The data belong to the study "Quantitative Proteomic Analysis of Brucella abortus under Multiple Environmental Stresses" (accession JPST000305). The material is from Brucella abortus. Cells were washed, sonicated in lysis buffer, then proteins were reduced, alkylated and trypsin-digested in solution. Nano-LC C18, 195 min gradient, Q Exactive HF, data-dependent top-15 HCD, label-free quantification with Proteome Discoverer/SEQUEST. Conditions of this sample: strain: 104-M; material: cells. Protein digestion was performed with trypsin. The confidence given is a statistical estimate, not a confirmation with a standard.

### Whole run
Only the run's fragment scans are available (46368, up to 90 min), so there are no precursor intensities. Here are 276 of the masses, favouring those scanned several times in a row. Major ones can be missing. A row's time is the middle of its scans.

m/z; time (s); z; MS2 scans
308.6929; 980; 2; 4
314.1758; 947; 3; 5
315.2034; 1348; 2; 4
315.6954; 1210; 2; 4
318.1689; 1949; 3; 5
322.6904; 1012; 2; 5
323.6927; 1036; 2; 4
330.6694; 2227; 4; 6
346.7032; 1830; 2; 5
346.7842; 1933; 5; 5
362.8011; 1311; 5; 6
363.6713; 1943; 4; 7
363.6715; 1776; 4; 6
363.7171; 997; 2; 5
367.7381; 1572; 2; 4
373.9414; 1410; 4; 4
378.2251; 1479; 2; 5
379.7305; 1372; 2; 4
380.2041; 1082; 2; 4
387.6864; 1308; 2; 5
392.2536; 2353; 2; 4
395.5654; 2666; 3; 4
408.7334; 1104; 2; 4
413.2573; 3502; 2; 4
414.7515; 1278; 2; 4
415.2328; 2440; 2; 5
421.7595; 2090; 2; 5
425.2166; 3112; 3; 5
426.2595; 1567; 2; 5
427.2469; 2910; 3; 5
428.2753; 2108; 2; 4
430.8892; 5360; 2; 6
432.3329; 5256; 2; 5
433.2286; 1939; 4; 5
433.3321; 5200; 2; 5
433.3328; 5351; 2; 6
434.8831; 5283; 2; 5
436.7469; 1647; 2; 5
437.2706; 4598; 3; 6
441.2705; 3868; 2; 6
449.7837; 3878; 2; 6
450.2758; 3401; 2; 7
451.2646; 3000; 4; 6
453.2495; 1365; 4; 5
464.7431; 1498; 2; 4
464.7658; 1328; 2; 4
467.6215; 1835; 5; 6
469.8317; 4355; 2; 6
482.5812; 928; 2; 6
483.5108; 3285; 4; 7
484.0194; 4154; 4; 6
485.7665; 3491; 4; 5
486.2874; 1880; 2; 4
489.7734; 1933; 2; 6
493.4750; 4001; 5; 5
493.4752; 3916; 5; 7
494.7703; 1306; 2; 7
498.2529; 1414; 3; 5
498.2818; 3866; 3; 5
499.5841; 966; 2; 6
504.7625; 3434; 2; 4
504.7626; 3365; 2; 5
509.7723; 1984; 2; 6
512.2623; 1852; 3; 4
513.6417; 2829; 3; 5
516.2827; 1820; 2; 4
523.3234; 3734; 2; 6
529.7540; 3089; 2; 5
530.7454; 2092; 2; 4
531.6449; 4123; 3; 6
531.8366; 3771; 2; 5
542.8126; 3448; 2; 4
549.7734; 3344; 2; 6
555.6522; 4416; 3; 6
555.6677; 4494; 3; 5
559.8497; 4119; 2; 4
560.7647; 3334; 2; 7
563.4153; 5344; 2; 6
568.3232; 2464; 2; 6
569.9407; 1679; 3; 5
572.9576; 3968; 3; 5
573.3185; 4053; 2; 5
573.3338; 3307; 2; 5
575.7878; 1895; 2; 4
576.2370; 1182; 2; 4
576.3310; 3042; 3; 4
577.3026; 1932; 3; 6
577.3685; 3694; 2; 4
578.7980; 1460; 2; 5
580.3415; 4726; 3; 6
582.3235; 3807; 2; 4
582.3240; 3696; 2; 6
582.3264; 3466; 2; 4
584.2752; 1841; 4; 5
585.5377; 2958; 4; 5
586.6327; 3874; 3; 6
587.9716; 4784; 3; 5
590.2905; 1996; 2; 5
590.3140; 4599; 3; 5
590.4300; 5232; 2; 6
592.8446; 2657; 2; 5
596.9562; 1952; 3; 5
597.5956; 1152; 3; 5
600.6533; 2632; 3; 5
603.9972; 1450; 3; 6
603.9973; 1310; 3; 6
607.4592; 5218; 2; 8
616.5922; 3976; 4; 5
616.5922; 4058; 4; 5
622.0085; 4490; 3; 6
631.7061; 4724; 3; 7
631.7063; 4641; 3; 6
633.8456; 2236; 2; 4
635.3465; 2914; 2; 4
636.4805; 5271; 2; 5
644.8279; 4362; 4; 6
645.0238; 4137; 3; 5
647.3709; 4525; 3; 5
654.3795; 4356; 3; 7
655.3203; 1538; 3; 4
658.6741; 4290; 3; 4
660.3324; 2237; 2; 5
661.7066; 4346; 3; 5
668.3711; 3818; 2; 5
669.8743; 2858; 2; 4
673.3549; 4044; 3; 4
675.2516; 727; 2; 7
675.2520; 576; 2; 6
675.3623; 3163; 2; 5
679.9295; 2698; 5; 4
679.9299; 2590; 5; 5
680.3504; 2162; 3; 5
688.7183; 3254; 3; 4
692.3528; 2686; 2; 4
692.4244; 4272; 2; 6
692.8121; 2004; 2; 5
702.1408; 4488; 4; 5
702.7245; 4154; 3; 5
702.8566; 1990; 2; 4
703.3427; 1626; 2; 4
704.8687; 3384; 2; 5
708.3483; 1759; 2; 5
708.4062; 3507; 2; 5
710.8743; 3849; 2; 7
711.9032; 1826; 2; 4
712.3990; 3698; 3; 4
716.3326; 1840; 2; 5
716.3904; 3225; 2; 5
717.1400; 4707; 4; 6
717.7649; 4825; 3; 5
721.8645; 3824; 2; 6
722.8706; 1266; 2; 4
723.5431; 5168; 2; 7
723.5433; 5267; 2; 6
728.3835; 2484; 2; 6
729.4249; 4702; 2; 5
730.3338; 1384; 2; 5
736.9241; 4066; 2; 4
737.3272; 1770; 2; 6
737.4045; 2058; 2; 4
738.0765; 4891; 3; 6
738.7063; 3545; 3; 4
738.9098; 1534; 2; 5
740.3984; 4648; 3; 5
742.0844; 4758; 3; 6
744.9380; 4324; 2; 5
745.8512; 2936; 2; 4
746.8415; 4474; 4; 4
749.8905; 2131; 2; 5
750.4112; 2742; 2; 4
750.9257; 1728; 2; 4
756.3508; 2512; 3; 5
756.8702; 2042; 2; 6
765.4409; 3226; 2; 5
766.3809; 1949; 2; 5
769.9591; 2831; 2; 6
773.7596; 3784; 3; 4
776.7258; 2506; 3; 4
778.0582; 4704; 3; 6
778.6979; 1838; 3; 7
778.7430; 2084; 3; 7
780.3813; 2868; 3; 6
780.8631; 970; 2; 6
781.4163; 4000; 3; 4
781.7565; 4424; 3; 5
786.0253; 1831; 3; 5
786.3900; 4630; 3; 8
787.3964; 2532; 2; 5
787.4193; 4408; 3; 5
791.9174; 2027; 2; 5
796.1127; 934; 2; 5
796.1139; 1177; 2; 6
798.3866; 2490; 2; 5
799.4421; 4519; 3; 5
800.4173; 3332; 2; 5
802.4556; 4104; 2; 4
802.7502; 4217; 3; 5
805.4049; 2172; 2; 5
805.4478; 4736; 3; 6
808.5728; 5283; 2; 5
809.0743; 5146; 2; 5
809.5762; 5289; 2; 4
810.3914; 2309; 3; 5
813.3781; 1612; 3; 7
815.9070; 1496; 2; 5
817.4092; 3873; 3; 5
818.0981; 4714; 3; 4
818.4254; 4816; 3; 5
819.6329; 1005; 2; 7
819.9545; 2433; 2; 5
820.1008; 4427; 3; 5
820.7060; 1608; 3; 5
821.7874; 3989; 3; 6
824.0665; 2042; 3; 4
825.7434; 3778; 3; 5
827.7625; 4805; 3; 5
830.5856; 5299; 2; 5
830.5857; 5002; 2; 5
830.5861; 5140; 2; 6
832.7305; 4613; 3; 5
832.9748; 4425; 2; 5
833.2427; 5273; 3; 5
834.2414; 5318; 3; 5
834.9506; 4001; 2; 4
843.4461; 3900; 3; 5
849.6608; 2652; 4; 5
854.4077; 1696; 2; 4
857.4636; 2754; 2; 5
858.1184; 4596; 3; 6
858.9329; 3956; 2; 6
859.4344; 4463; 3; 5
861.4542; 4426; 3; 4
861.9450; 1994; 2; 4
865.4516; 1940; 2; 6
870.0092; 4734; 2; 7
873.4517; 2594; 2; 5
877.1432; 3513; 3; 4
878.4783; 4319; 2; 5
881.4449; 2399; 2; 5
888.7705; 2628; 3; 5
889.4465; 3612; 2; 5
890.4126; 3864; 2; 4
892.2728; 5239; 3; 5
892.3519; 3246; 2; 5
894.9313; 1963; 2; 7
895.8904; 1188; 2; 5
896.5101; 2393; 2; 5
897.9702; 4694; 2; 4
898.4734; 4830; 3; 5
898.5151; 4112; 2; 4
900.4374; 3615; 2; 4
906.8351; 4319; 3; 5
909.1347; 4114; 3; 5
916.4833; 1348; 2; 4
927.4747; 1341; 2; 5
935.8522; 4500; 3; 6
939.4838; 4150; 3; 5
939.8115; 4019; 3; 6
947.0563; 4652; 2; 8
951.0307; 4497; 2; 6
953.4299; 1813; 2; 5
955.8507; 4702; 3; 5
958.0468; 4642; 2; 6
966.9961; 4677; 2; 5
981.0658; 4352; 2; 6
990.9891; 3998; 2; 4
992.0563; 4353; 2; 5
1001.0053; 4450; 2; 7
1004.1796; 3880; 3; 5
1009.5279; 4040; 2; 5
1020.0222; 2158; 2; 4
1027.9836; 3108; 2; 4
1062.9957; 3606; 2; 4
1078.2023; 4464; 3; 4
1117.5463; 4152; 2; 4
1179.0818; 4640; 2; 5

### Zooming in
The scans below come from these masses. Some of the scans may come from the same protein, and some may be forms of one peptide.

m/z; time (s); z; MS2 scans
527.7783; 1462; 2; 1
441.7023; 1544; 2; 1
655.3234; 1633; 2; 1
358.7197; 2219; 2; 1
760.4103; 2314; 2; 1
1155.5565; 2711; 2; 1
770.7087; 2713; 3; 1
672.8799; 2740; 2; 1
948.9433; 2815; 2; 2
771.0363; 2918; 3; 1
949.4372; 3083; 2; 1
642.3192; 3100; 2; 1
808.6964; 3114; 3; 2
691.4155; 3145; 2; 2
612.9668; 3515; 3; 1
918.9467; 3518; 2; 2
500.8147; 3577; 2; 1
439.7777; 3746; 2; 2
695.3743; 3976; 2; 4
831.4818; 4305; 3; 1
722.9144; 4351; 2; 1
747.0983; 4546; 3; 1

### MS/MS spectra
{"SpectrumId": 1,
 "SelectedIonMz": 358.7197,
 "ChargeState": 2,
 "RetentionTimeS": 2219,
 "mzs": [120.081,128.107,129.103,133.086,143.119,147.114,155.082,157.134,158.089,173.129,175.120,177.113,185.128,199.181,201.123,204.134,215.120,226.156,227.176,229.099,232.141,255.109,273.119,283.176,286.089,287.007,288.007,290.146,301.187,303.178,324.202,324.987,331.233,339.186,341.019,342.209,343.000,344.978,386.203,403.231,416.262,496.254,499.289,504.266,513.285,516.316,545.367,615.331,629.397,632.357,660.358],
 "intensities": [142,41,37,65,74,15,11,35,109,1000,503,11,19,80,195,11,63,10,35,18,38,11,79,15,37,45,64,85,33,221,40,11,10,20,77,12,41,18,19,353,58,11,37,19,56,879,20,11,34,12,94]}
Sequence: unassigned

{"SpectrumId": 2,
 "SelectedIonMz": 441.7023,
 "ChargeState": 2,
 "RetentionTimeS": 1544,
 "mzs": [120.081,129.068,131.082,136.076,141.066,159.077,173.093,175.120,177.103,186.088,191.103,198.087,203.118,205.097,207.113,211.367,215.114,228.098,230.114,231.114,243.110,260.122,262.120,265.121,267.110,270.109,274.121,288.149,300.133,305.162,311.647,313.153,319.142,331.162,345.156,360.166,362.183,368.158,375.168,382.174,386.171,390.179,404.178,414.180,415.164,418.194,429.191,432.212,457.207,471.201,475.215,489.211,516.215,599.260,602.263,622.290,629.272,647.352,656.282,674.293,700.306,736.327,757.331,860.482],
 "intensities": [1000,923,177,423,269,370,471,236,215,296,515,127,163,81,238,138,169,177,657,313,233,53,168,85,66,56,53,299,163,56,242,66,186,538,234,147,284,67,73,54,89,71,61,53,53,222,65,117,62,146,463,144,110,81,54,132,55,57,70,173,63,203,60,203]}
Sequence: GAGGFGSTGTA
ID confidence: likely, 75%
Next best: none found
Assigned peaks: {"F immonium": 120.08, "b2": 129.07, "internal TG-CO": 131.08, "internal TG-H2O": 141.07, "internal TG": 159.08, "y2-H2O": 173.09, "internal GF-CO": 177.10, "b3": 186.09, "y2": 191.10, "internal GF": 205.10, "a4": 215.11, "y3-H2O": 230.11, "b4": 243.11, "internal GGF": 262.12, "internal GGFG": 319.14, "y4-H2O": 331.16, "a5": 362.18, "b5": 390.18, "y5-H2O": 418.19, "b6-H2O": 429.19, "y6-H2O": 475.22, "y7-H2O": 622.29, "b9-H2O": 674.29, "y9-H2O": 736.33}

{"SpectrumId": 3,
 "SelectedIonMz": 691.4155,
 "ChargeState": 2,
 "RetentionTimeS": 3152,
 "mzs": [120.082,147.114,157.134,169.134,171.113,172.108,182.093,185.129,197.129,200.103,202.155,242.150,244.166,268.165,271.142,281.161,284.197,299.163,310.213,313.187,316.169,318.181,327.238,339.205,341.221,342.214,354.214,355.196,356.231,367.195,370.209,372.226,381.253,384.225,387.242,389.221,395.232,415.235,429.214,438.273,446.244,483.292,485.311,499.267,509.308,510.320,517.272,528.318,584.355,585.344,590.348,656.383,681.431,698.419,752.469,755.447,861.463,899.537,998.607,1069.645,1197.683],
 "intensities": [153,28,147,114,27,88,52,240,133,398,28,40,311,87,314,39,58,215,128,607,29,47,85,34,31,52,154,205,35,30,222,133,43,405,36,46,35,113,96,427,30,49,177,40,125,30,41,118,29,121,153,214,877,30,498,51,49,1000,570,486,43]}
Sequence: IAQAVFAPVIQPK
ID confidence: near certain, 99%
Next best: none found
Assigned peaks: {"F immonium": 120.08, "y1": 147.11, "a2": 157.13, "internal PV-CO": 169.13, "internal AV": 171.11, "internal AQ-CO": 172.11, "b2": 185.13, "internal PV": 197.13, "internal AQ": 200.10, "internal IQ": 242.15, "y2": 244.17, "internal APV": 268.17, "internal AQA": 271.14, "internal PVI": 310.21, "b3": 313.19, "internal FAP": 316.17, "internal AVF": 318.18, "internal IQP": 339.21, "y6^2": 341.22, "y3-H2O": 354.21, "y3-NH3": 355.20, "a4": 356.23, "b4-NH3": 367.20, "internal AQAV": 370.21, "y3": 372.23, "internal APVI": 381.25, "b4": 384.23, "internal AVFA": 389.22, "internal VFAP": 415.24, "internal PVIQ": 438.27, "internal QAVF": 446.24, "b5": 483.29, "y4": 485.31, "y6": 681.43, "y7": 752.47, "y8": 899.54, "y9": 998.61, "y10": 1069.65}

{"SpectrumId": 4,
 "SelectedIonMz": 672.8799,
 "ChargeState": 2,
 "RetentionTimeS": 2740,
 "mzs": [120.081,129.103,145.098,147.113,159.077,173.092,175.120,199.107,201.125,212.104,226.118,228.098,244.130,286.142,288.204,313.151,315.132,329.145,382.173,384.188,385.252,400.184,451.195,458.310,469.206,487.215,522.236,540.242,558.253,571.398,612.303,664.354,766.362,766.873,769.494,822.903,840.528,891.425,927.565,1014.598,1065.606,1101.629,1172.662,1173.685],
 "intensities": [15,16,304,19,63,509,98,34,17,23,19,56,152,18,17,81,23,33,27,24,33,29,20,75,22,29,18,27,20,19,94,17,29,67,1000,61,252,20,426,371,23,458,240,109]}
Sequence: TAASSSAPTLGIIR
ID confidence: near certain, 99%
Next best: none found
Assigned peaks: {"a2": 145.10, "internal AS": 159.08, "b2": 173.09, "y1": 175.12, "internal PT": 199.11, "b3-H2O": 226.12, "b3": 244.13, "y2": 288.20, "b4-H2O": 313.15, "y7^2": 385.25, "b5-H2O": 400.18, "y4": 458.31, "b6-H2O": 487.22, "b7-H2O": 558.25, "y5": 571.40, "y7": 769.49, "y8": 840.53, "y9": 927.57, "y10": 1014.60, "y11": 1101.63, "y12": 1172.66}

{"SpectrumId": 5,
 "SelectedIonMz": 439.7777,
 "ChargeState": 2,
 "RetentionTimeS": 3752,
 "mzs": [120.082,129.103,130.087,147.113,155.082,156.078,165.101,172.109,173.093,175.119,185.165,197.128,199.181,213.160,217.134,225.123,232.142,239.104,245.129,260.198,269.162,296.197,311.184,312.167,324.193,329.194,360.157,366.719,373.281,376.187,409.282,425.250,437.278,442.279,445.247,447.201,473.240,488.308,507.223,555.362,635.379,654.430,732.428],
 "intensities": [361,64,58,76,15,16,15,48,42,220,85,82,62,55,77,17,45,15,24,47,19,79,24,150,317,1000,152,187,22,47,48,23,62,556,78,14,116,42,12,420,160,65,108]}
Sequence: [Gln->pyro-Glu]-QIVLLPGR
ID confidence: near certain, 99%
Next best: none found
Assigned peaks: {"internal PG": 155.08, "y1": 175.12, "internal IV-CO": 185.17, "a2": 197.13, "internal IV": 213.16, "b2": 225.12, "y2": 232.14, "a3": 296.20, "y3-H2O": 311.18, "y3-NH3": 312.17, "b3": 324.19, "y3": 329.19, "a4": 409.28, "y4-NH3": 425.25, "b4": 437.28, "y4": 442.28, "y5": 555.36, "y6": 654.43}
Looks chimeric with: FPFDIIK, charge 2, m/z 440.25; its peaks: y1 147.11, b2 245.13, y2 260.20, y3 373.28, y4 488.31, b4 507.22, y5 635.38, y6 732.43

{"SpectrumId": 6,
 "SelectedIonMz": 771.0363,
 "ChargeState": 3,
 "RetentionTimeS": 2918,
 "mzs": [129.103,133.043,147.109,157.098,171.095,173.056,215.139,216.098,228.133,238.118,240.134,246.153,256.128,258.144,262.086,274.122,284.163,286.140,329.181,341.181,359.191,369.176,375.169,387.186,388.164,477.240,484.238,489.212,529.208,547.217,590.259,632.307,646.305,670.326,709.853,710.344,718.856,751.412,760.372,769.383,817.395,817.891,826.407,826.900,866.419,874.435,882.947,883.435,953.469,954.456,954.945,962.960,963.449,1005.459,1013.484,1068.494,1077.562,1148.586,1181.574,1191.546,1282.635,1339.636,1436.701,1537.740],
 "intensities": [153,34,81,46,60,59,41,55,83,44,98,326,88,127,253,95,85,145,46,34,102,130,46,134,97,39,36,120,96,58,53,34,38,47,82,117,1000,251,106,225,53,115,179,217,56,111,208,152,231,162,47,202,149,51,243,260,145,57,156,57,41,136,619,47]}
Sequence: N[Deamidated]GITC[Carbamidomethyl]LNTPGTIDSDYRGEVK
ID confidence: near certain, 98%
Next best: none found
Assigned peaks: {"y1-H2O": 129.10, "C(cam) immonium": 133.04, "b2": 173.06, "internal IT": 215.14, "internal NT": 216.10, "internal LN": 228.13, "internal TPG-H2O": 238.12, "internal TPG": 256.13, "a3": 258.14, "internal TC[Carbamidomethyl]": 262.09, "internal C[Carbamidomethyl]L": 274.12, "b3": 286.14, "internal LNT": 329.18, "a4": 359.19, "b4-H2O": 369.18, "internal ITC[Carbamidomethyl]": 375.17, "b4": 387.19, "internal C[Carbamidomethyl]LN": 388.16, "y8^2": 477.24, "internal PGTID": 484.24, "internal TC[Carbamidomethyl]LN": 489.21, "b5-H2O": 529.21, "b5": 547.22, "y12^2": 670.33, "y13-H2O^2": 709.85, "y13-NH3^2": 710.34, "y13^2": 718.86, "y6": 751.41, "y14-H2O^2": 760.37, "y14^2": 769.38, "y15-H2O^2": 817.40, "y15-NH3^2": 817.89, "y15^2": 826.41, "y16-NH3^2": 874.44, "y16^2": 882.95, "y8": 953.47, "y17-NH3^2": 954.46, "y17^2": 962.96, "y18^2": 1013.48, "y9": 1068.49, "y10": 1181.57, "y11": 1282.64, "y12": 1339.64, "y13": 1436.70, "y14": 1537.74}

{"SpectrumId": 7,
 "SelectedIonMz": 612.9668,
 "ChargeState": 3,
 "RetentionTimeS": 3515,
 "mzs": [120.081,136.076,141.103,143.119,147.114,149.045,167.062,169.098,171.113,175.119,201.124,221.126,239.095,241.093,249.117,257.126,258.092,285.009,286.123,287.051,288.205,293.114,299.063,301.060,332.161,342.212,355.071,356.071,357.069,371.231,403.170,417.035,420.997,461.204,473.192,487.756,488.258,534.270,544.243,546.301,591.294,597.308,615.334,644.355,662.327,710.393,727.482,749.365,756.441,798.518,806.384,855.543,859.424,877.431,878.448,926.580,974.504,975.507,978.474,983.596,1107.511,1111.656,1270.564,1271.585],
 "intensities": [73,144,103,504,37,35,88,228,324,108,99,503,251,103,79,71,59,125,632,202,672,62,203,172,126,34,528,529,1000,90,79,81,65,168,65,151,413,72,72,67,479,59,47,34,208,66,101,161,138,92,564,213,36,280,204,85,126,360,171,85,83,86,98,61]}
Sequence: GLDLPAYETAGSAGMDLR
ID confidence: near certain, 99%
Next best: none found
Assigned peaks: {"Y immonium": 136.08, "a2": 143.12, "b2": 171.11, "y1": 175.12, "y2": 288.21, "internal PAY": 332.16, "internal PAYE": 461.20, "y4": 534.27, "y5": 591.29, "y6": 662.33, "y7": 749.37, "y8": 806.38, "b8": 859.42, "y9": 877.43, "y10": 978.47, "y11": 1107.51, "y12": 1270.56}

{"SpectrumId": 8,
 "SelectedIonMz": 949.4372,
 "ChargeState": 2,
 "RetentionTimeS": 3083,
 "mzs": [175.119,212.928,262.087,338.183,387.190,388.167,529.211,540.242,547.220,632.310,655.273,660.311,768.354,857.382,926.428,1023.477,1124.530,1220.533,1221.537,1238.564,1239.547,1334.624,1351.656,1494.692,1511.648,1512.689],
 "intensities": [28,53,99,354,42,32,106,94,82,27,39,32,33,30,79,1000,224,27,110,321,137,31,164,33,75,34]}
Compared with scan 6, this peptide measures about 413.23 Da lighter. Recurring here: that scan's b4 and b5. Moved by the same mass: scan 6's y6 to 338.18 (y2 here), y8 to 540.24 (y4 here), y9 to 655.27 (y5 here), y10 to 768.35 (y6 here), y12 to 926.43 (y8 here).
Sequence: N[Deamidated]GITC[Carbamidomethyl]LNTPGTIDSDYR
ID confidence: very likely, 95%
Next best: none found
Assigned peaks: {"y1": 175.12, "internal TC[Carbamidomethyl]": 262.09, "y2": 338.18, "b4": 387.19, "internal C[Carbamidomethyl]LN": 388.17, "b5-H2O": 529.21, "y4": 540.24, "b5": 547.22, "a6": 632.31, "y5": 655.27, "b6": 660.31, "y6": 768.35, "b8-H2O": 857.38, "y8": 926.43, "y9": 1023.48, "y10": 1124.53, "y11-NH3": 1221.54, "y11": 1238.56, "y12-NH3": 1334.62, "y12": 1351.66}

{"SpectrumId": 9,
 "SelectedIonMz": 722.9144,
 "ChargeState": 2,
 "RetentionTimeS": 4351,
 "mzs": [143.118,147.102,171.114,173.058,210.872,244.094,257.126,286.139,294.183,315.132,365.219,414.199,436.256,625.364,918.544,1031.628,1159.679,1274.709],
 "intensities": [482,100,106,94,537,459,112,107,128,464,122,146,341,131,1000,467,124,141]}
Sequence: AVDGALGAQLLAAFK
ID confidence: near certain, 99%
Next best: none found
Assigned peaks: {"a2": 143.12, "b2": 171.11, "internal DG": 173.06, "internal DGA": 244.09, "internal GAQ": 257.13, "b3": 286.14, "y2": 294.18, "y3": 365.22, "b5": 414.20, "y4": 436.26, "y9": 918.54, "y10": 1031.63, "y12": 1159.68, "y13": 1274.71}

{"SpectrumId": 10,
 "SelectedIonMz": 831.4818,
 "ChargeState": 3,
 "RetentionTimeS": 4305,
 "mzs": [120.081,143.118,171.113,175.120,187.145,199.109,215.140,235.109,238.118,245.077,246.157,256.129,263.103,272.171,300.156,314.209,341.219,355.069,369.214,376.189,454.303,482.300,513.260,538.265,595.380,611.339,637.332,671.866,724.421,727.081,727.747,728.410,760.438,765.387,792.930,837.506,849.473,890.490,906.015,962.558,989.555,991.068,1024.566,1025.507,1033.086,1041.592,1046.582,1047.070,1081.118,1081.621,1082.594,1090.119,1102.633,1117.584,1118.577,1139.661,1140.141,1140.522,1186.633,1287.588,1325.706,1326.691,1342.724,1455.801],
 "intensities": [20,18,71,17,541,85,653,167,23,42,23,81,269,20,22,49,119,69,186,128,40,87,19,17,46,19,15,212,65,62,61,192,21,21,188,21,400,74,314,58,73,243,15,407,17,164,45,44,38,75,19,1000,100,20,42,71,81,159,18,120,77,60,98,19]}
Sequence: TLVPTGLILEIPQGYEVQIRPR
ID confidence: near certain, 99%
Next best: none found
Assigned peaks: {"internal GL-CO": 143.12, "internal GL": 171.11, "y1": 175.12, "a2": 187.15, "internal PT": 199.11, "b2": 215.14, "internal PTG-H2O": 238.12, "internal PTG": 256.13, "y2": 272.17, "b3": 314.21, "internal VQI": 341.22, "internal PTGL": 369.21, "internal PTGLI": 482.30, "internal PTGLIL": 595.38, "y11^2": 671.87, "y19^3": 727.08, "y12^2": 728.41, "y13^2": 792.93, "y14^2": 849.47, "y15^2": 906.02, "y16^2": 962.56, "y17^2": 991.07, "y18-NH3^2": 1033.09, "y18^2": 1041.59, "y19-H2O^2": 1081.12, "y19-H2O^2+i": 1081.62, "y19^2": 1090.12, "b20-NH3^2": 1102.63, "y20^2": 1139.66, "y11-NH3": 1325.71, "y11": 1342.72, "y12": 1455.80}
Looks chimeric with: DFLFDPYQVYEAR, charge 2, m/z 831.90; its peaks: y2 246.16, b2 263.10, b3 376.19, y4 538.27, y5 637.33, y6 765.39, y8 1025.51

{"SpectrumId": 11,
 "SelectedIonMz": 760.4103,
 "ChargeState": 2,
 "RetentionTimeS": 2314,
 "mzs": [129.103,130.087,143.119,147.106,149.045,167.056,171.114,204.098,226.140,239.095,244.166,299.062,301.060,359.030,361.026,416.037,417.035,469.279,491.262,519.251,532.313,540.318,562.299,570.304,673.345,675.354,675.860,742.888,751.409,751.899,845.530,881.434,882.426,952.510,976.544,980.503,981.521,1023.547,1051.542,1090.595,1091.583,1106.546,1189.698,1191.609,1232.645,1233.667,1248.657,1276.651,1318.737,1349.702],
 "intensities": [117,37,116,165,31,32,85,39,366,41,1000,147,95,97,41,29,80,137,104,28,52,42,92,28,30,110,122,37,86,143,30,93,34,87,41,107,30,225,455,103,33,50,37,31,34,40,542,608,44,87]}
Sequence: unidentified

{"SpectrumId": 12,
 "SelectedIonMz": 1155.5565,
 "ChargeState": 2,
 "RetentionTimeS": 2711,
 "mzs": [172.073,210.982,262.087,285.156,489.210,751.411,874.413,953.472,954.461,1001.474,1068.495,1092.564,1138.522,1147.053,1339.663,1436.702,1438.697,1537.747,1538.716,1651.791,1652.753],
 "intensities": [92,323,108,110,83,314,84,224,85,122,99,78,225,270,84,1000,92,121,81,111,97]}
Against scan 6, the neutral mass is about 0.99 Da lighter. The peaks in common include scan 6's y6, y8, y9, y12, y13 and y14. Shifted by that mass: scan 6's b2 to 172.07, b3 to 285.16.
Sequence: NGITC[Carbamidomethyl]LNTPGTIDSDYRGEVK
ID confidence: very likely, 90%
Next best: none found
Assigned peaks: {"b2": 172.07, "internal TC[Carbamidomethyl]": 262.09, "b3": 285.16, "internal TC[Carbamidomethyl]LN": 489.21, "y6": 751.41, "b8": 874.41, "y8": 953.47, "y9": 1068.50, "precursor-NH3^2": 1147.05, "y12": 1339.66, "y13": 1436.70, "y14": 1537.75, "y15": 1651.79}

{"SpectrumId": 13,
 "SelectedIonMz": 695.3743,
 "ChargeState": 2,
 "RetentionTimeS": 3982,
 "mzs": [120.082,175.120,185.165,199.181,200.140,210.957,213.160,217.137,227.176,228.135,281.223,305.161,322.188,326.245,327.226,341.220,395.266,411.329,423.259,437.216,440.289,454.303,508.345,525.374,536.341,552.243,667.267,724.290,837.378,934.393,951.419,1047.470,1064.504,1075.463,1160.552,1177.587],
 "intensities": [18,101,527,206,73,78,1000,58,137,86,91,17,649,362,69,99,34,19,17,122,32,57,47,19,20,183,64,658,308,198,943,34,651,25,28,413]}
Sequence: VLLINLGDDDFR
ID confidence: near certain, 99%
Next best: none found
Assigned peaks: {"F immonium": 120.08, "y1": 175.12, "a2": 185.17, "internal LL-CO": 199.18, "internal IN-CO": 200.14, "b2": 213.16, "internal LL": 227.18, "internal IN": 228.14, "y2-NH3": 305.16, "y2": 322.19, "b3": 326.25, "internal LIN": 341.22, "y3": 437.22, "internal LLIN": 454.30, "b5-NH3": 536.34, "y4": 552.24, "y5": 667.27, "y6": 724.29, "y7": 837.38, "y8-NH3": 934.39, "y8": 951.42, "y9-NH3": 1047.47, "y9": 1064.50, "y10-NH3": 1160.55, "y10": 1177.59}

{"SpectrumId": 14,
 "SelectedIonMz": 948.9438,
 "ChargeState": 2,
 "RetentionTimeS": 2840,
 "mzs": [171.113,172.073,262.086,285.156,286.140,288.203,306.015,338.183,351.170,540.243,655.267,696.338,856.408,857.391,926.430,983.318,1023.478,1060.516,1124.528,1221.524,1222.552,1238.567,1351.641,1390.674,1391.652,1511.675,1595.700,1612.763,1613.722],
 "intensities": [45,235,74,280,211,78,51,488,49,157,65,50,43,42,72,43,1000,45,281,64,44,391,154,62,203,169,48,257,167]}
Against scan 8, this peptide measures about 0.99 Da lighter. The peaks in common include that scan's y2, y4, y5, y8, y9, y10, y11 and y12.
Sequence: NGITC[Carbamidomethyl]LNTPGTIDSDYR
ID confidence: near certain, 99%
Next best: none found
Assigned peaks: {"internal GI": 171.11, "b2": 172.07, "internal TC[Carbamidomethyl]": 262.09, "b3": 285.16, "y2": 338.18, "y4": 540.24, "y5": 655.27, "b8-H2O": 856.41, "b8-NH3": 857.39, "y8": 926.43, "y9": 1023.48, "y10": 1124.53, "y11-NH3": 1221.52, "y11": 1238.57, "y12": 1351.64, "y13": 1511.68, "y14-NH3": 1595.70}

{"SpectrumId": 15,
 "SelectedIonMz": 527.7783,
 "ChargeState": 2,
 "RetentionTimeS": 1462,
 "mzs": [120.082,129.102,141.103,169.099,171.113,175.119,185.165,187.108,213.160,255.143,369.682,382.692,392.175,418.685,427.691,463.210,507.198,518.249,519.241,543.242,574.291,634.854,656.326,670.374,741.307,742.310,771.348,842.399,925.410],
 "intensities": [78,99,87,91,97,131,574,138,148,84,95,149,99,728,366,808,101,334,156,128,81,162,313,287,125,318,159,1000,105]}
Sequence: VIADLC[Carbamidomethyl]HAR
ID confidence: near certain, 99%
Next best: none found
Assigned peaks: {"y1": 175.12, "a2": 185.17, "b2": 213.16, "y4": 543.24, "y5": 656.33, "y6": 771.35, "y7": 842.40}

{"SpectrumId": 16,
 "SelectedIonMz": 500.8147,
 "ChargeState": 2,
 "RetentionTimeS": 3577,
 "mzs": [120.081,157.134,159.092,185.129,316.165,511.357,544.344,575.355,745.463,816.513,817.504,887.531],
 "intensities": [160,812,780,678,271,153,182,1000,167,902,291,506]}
Sequence: IAAGLPAFLK
ID confidence: very likely, 90%
Next best: none found
Assigned peaks: {"F immonium": 120.08, "a2": 157.13, "b2": 185.13, "internal PAF": 316.17, "y5": 575.36, "y7": 745.46, "y9": 887.53}

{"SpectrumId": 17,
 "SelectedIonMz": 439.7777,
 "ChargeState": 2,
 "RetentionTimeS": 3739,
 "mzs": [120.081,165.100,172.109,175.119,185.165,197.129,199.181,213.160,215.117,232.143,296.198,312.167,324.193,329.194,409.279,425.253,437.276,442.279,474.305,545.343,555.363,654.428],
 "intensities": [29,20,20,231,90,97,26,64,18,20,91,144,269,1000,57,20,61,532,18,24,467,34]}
The same precursor as scan 5 and at about the same time. Shared peaks include scan 5's b3, b4, y1, y2, y3, y4, y5 and y6.
Sequence: [Gln->pyro-Glu]-QIVLLPGR
ID confidence: near certain, 99%
Next best: none found
Assigned peaks: {"y1": 175.12, "internal IV-CO": 185.17, "a2": 197.13, "internal IV": 213.16, "y2-NH3": 215.12, "y2": 232.14, "a3": 296.20, "y3-NH3": 312.17, "b3": 324.19, "y3": 329.19, "a4": 409.28, "y4-NH3": 425.25, "b4": 437.28, "y4": 442.28, "y5": 555.36, "y6": 654.43}

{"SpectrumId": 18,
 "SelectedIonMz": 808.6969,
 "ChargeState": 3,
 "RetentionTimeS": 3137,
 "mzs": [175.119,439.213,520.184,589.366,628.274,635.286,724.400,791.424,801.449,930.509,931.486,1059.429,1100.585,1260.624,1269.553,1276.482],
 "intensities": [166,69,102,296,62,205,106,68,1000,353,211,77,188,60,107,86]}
Sequence: unassigned

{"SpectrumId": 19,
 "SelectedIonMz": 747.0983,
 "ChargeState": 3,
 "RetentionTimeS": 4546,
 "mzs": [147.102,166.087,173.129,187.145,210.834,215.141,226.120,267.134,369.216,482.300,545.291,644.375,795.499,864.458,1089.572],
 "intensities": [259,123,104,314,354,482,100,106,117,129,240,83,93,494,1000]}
Compared with scan 10, this peptide measures about 253.15 Da lighter. Shared peaks include scan 10's b2. Moved by the same mass, divided by the ion's charge: that scan's y11 to 1089.57 (y9 here), y11^2 to 545.29 (y9^2 here).
Sequence: TLVPTGLILEIPQGYEVQIR
ID confidence: very likely, 90%
Next best: none found
Assigned peaks: {"a2": 187.15, "b2": 215.14, "internal PQ": 226.12, "internal PTGL": 369.22, "internal PTGLI": 482.30, "y9^2": 545.29, "y5": 644.38, "b8": 795.50, "y7": 864.46, "y9": 1089.57}

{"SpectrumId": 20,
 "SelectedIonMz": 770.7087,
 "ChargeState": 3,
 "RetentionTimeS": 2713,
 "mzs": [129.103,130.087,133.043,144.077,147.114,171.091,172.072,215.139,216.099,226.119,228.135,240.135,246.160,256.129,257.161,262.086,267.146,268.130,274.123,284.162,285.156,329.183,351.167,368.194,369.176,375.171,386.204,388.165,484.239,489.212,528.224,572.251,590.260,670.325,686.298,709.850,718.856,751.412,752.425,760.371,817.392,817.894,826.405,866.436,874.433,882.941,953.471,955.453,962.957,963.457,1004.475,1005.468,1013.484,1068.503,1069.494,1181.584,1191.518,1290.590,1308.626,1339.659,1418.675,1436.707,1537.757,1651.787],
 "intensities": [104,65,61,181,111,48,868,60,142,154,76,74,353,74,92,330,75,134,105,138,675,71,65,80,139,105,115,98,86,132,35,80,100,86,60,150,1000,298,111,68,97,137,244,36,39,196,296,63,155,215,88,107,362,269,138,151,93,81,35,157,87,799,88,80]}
The same neutral mass as scan 12, in a different charge state and at about the same time. Recurring here: that scan's b3, y6, y8, y9, y12, y13, y14 and y15.
Sequence: NGITC[Carbamidomethyl]LNTPGTIDSDYRGEVK
ID confidence: near certain, 99%
Next best: none found
Assigned peaks: {"y1-H2O": 129.10, "y1-NH3": 130.09, "C(cam) immonium": 133.04, "a2": 144.08, "y1": 147.11, "b2": 172.07, "internal IT": 215.14, "internal NT": 216.10, "internal LN": 228.14, "internal TPG": 256.13, "a3": 257.16, "internal TC[Carbamidomethyl]": 262.09, "b3-H2O": 267.15, "b3-NH3": 268.13, "internal C[Carbamidomethyl]L": 274.12, "b3": 285.16, "internal LNT": 329.18, "b4-H2O": 368.19, "b4-NH3": 369.18, "internal ITC[Carbamidomethyl]": 375.17, "b4": 386.20, "internal C[Carbamidomethyl]LN": 388.17, "internal PGTID": 484.24, "internal TC[Carbamidomethyl]LN": 489.21, "b5-H2O": 528.22, "y12^2": 670.33, "y13-H2O^2": 709.85, "y13^2": 718.86, "y6": 751.41, "y14-H2O^2": 760.37, "y15-H2O^2": 817.39, "y15-NH3^2": 817.89, "y15^2": 826.41, "y7": 866.44, "y16-NH3^2": 874.43, "y16^2": 882.94, "y8": 953.47, "y17^2": 962.96, "y17^2+i": 963.46, "y18-H2O^2": 1004.48, "y18^2": 1013.48, "y9": 1068.50, "y10": 1181.58, "y12": 1339.66, "y13": 1436.71, "y14": 1537.76, "y15": 1651.79}

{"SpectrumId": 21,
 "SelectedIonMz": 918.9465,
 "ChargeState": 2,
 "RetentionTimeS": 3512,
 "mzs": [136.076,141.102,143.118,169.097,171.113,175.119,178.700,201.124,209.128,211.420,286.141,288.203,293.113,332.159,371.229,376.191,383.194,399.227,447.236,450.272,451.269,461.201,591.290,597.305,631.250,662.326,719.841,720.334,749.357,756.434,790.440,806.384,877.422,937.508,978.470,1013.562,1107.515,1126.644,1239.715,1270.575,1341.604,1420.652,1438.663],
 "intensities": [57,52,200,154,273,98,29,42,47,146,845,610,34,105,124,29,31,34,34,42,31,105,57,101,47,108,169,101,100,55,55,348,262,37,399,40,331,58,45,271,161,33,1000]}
The same neutral mass as scan 7, in a different charge state and at about the same time. The peaks in common include scan 7's y5, y6, y7, y8, y9, y10, y11 and y12.
Sequence: GLDLPAYETAGSAGMDLR
ID confidence: near certain, 99%
Next best: none found
Assigned peaks: {"Y immonium": 136.08, "internal PA-CO": 141.10, "a2": 143.12, "internal PA": 169.10, "b2": 171.11, "y1": 175.12, "b3": 286.14, "y2": 288.20, "internal YE": 293.11, "internal PAY": 332.16, "a4": 371.23, "b4": 399.23, "internal PAYE": 461.20, "y5": 591.29, "y6": 662.33, "y14^2": 719.84, "y7": 749.36, "y8": 806.38, "y9": 877.42, "y10": 978.47, "y11": 1107.52, "y12": 1270.58, "y13": 1341.60, "y14-H2O": 1420.65, "y14": 1438.66}

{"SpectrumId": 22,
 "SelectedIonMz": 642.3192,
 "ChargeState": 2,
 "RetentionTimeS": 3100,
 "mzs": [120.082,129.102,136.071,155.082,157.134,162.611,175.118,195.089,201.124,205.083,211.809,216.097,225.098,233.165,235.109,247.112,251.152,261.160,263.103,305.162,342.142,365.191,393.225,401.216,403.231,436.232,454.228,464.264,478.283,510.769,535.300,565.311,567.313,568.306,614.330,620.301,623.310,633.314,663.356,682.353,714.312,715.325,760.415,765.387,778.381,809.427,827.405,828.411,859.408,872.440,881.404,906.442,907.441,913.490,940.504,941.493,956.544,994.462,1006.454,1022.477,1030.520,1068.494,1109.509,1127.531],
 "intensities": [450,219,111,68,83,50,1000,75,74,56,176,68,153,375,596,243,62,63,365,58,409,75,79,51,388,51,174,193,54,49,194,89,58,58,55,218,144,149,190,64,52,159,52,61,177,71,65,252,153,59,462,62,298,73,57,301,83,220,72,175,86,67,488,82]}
Sequence: not identified

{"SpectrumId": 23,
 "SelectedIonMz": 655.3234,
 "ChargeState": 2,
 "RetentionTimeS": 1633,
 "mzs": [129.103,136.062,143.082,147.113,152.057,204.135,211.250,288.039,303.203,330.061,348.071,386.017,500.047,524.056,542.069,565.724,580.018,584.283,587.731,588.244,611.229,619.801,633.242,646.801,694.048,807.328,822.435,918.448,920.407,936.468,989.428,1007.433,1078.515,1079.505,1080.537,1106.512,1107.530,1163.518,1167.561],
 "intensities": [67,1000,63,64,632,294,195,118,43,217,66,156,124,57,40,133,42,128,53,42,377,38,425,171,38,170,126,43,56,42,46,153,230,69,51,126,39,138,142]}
Sequence: no confident match

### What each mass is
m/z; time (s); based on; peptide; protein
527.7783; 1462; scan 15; VIADLC[Carbamidomethyl]HAR; phnM
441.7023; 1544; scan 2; GAGGFGSTGTA (uncertain); dut, if the peptide is right
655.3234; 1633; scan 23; no label; -
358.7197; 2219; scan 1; no label; -
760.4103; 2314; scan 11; no label; -
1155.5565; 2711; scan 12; NGITC[Carbamidomethyl]LNTPGTIDSDYRGEVK; dut
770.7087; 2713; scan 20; NGITC[Carbamidomethyl]LNTPGTIDSDYRGEVK; dut
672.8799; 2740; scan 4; TAASSSAPTLGIIR; dut
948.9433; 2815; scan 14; NGITC[Carbamidomethyl]LNTPGTIDSDYR; dut
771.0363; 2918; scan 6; N[Deamidated]GITC[Carbamidomethyl]LNTPGTIDSDYRGEVK; dut
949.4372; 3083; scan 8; N[Deamidated]GITC[Carbamidomethyl]LNTPGTIDSDYR; dut
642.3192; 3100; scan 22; no label; -
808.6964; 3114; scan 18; no label; -
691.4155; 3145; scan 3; IAQAVFAPVIQPK; dut
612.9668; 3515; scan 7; GLDLPAYETAGSAGMDLR; dut
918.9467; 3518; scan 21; GLDLPAYETAGSAGMDLR; dut
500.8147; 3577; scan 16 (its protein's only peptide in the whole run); IAAGLPAFLK; Hypothetical enterobactin synthetase, component F (Q57A65) (rests on one peptide)
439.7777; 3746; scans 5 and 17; [Gln->pyro-Glu]-QIVLLPGR; dut
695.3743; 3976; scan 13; VLLINLGDDDFR; dut
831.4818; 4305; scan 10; TLVPTGLILEIPQGYEVQIRPR; dut
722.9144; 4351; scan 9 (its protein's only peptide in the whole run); AVDGALGAQLLAAFK; Acetyltransferase component of pyruvate dehydrogenase complex (Q57A49) (rests on one peptide)
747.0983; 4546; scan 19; TLVPTGLILEIPQGYEVQIR; dut

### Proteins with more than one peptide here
- Scans 3, 4, 5, 6, 7, 8, 10, 12, 13, 14, 17, 19, 20 and 21: 9 peptides of Deoxyuridine 5'-triphosphate nucleotidohydrolase (dut, Q57BK5). These scans cover residues 2-15, 21-38, 46-53, 55-76, 83-115 and 122-134 of its 157 residues. Scan 2 may belong here too.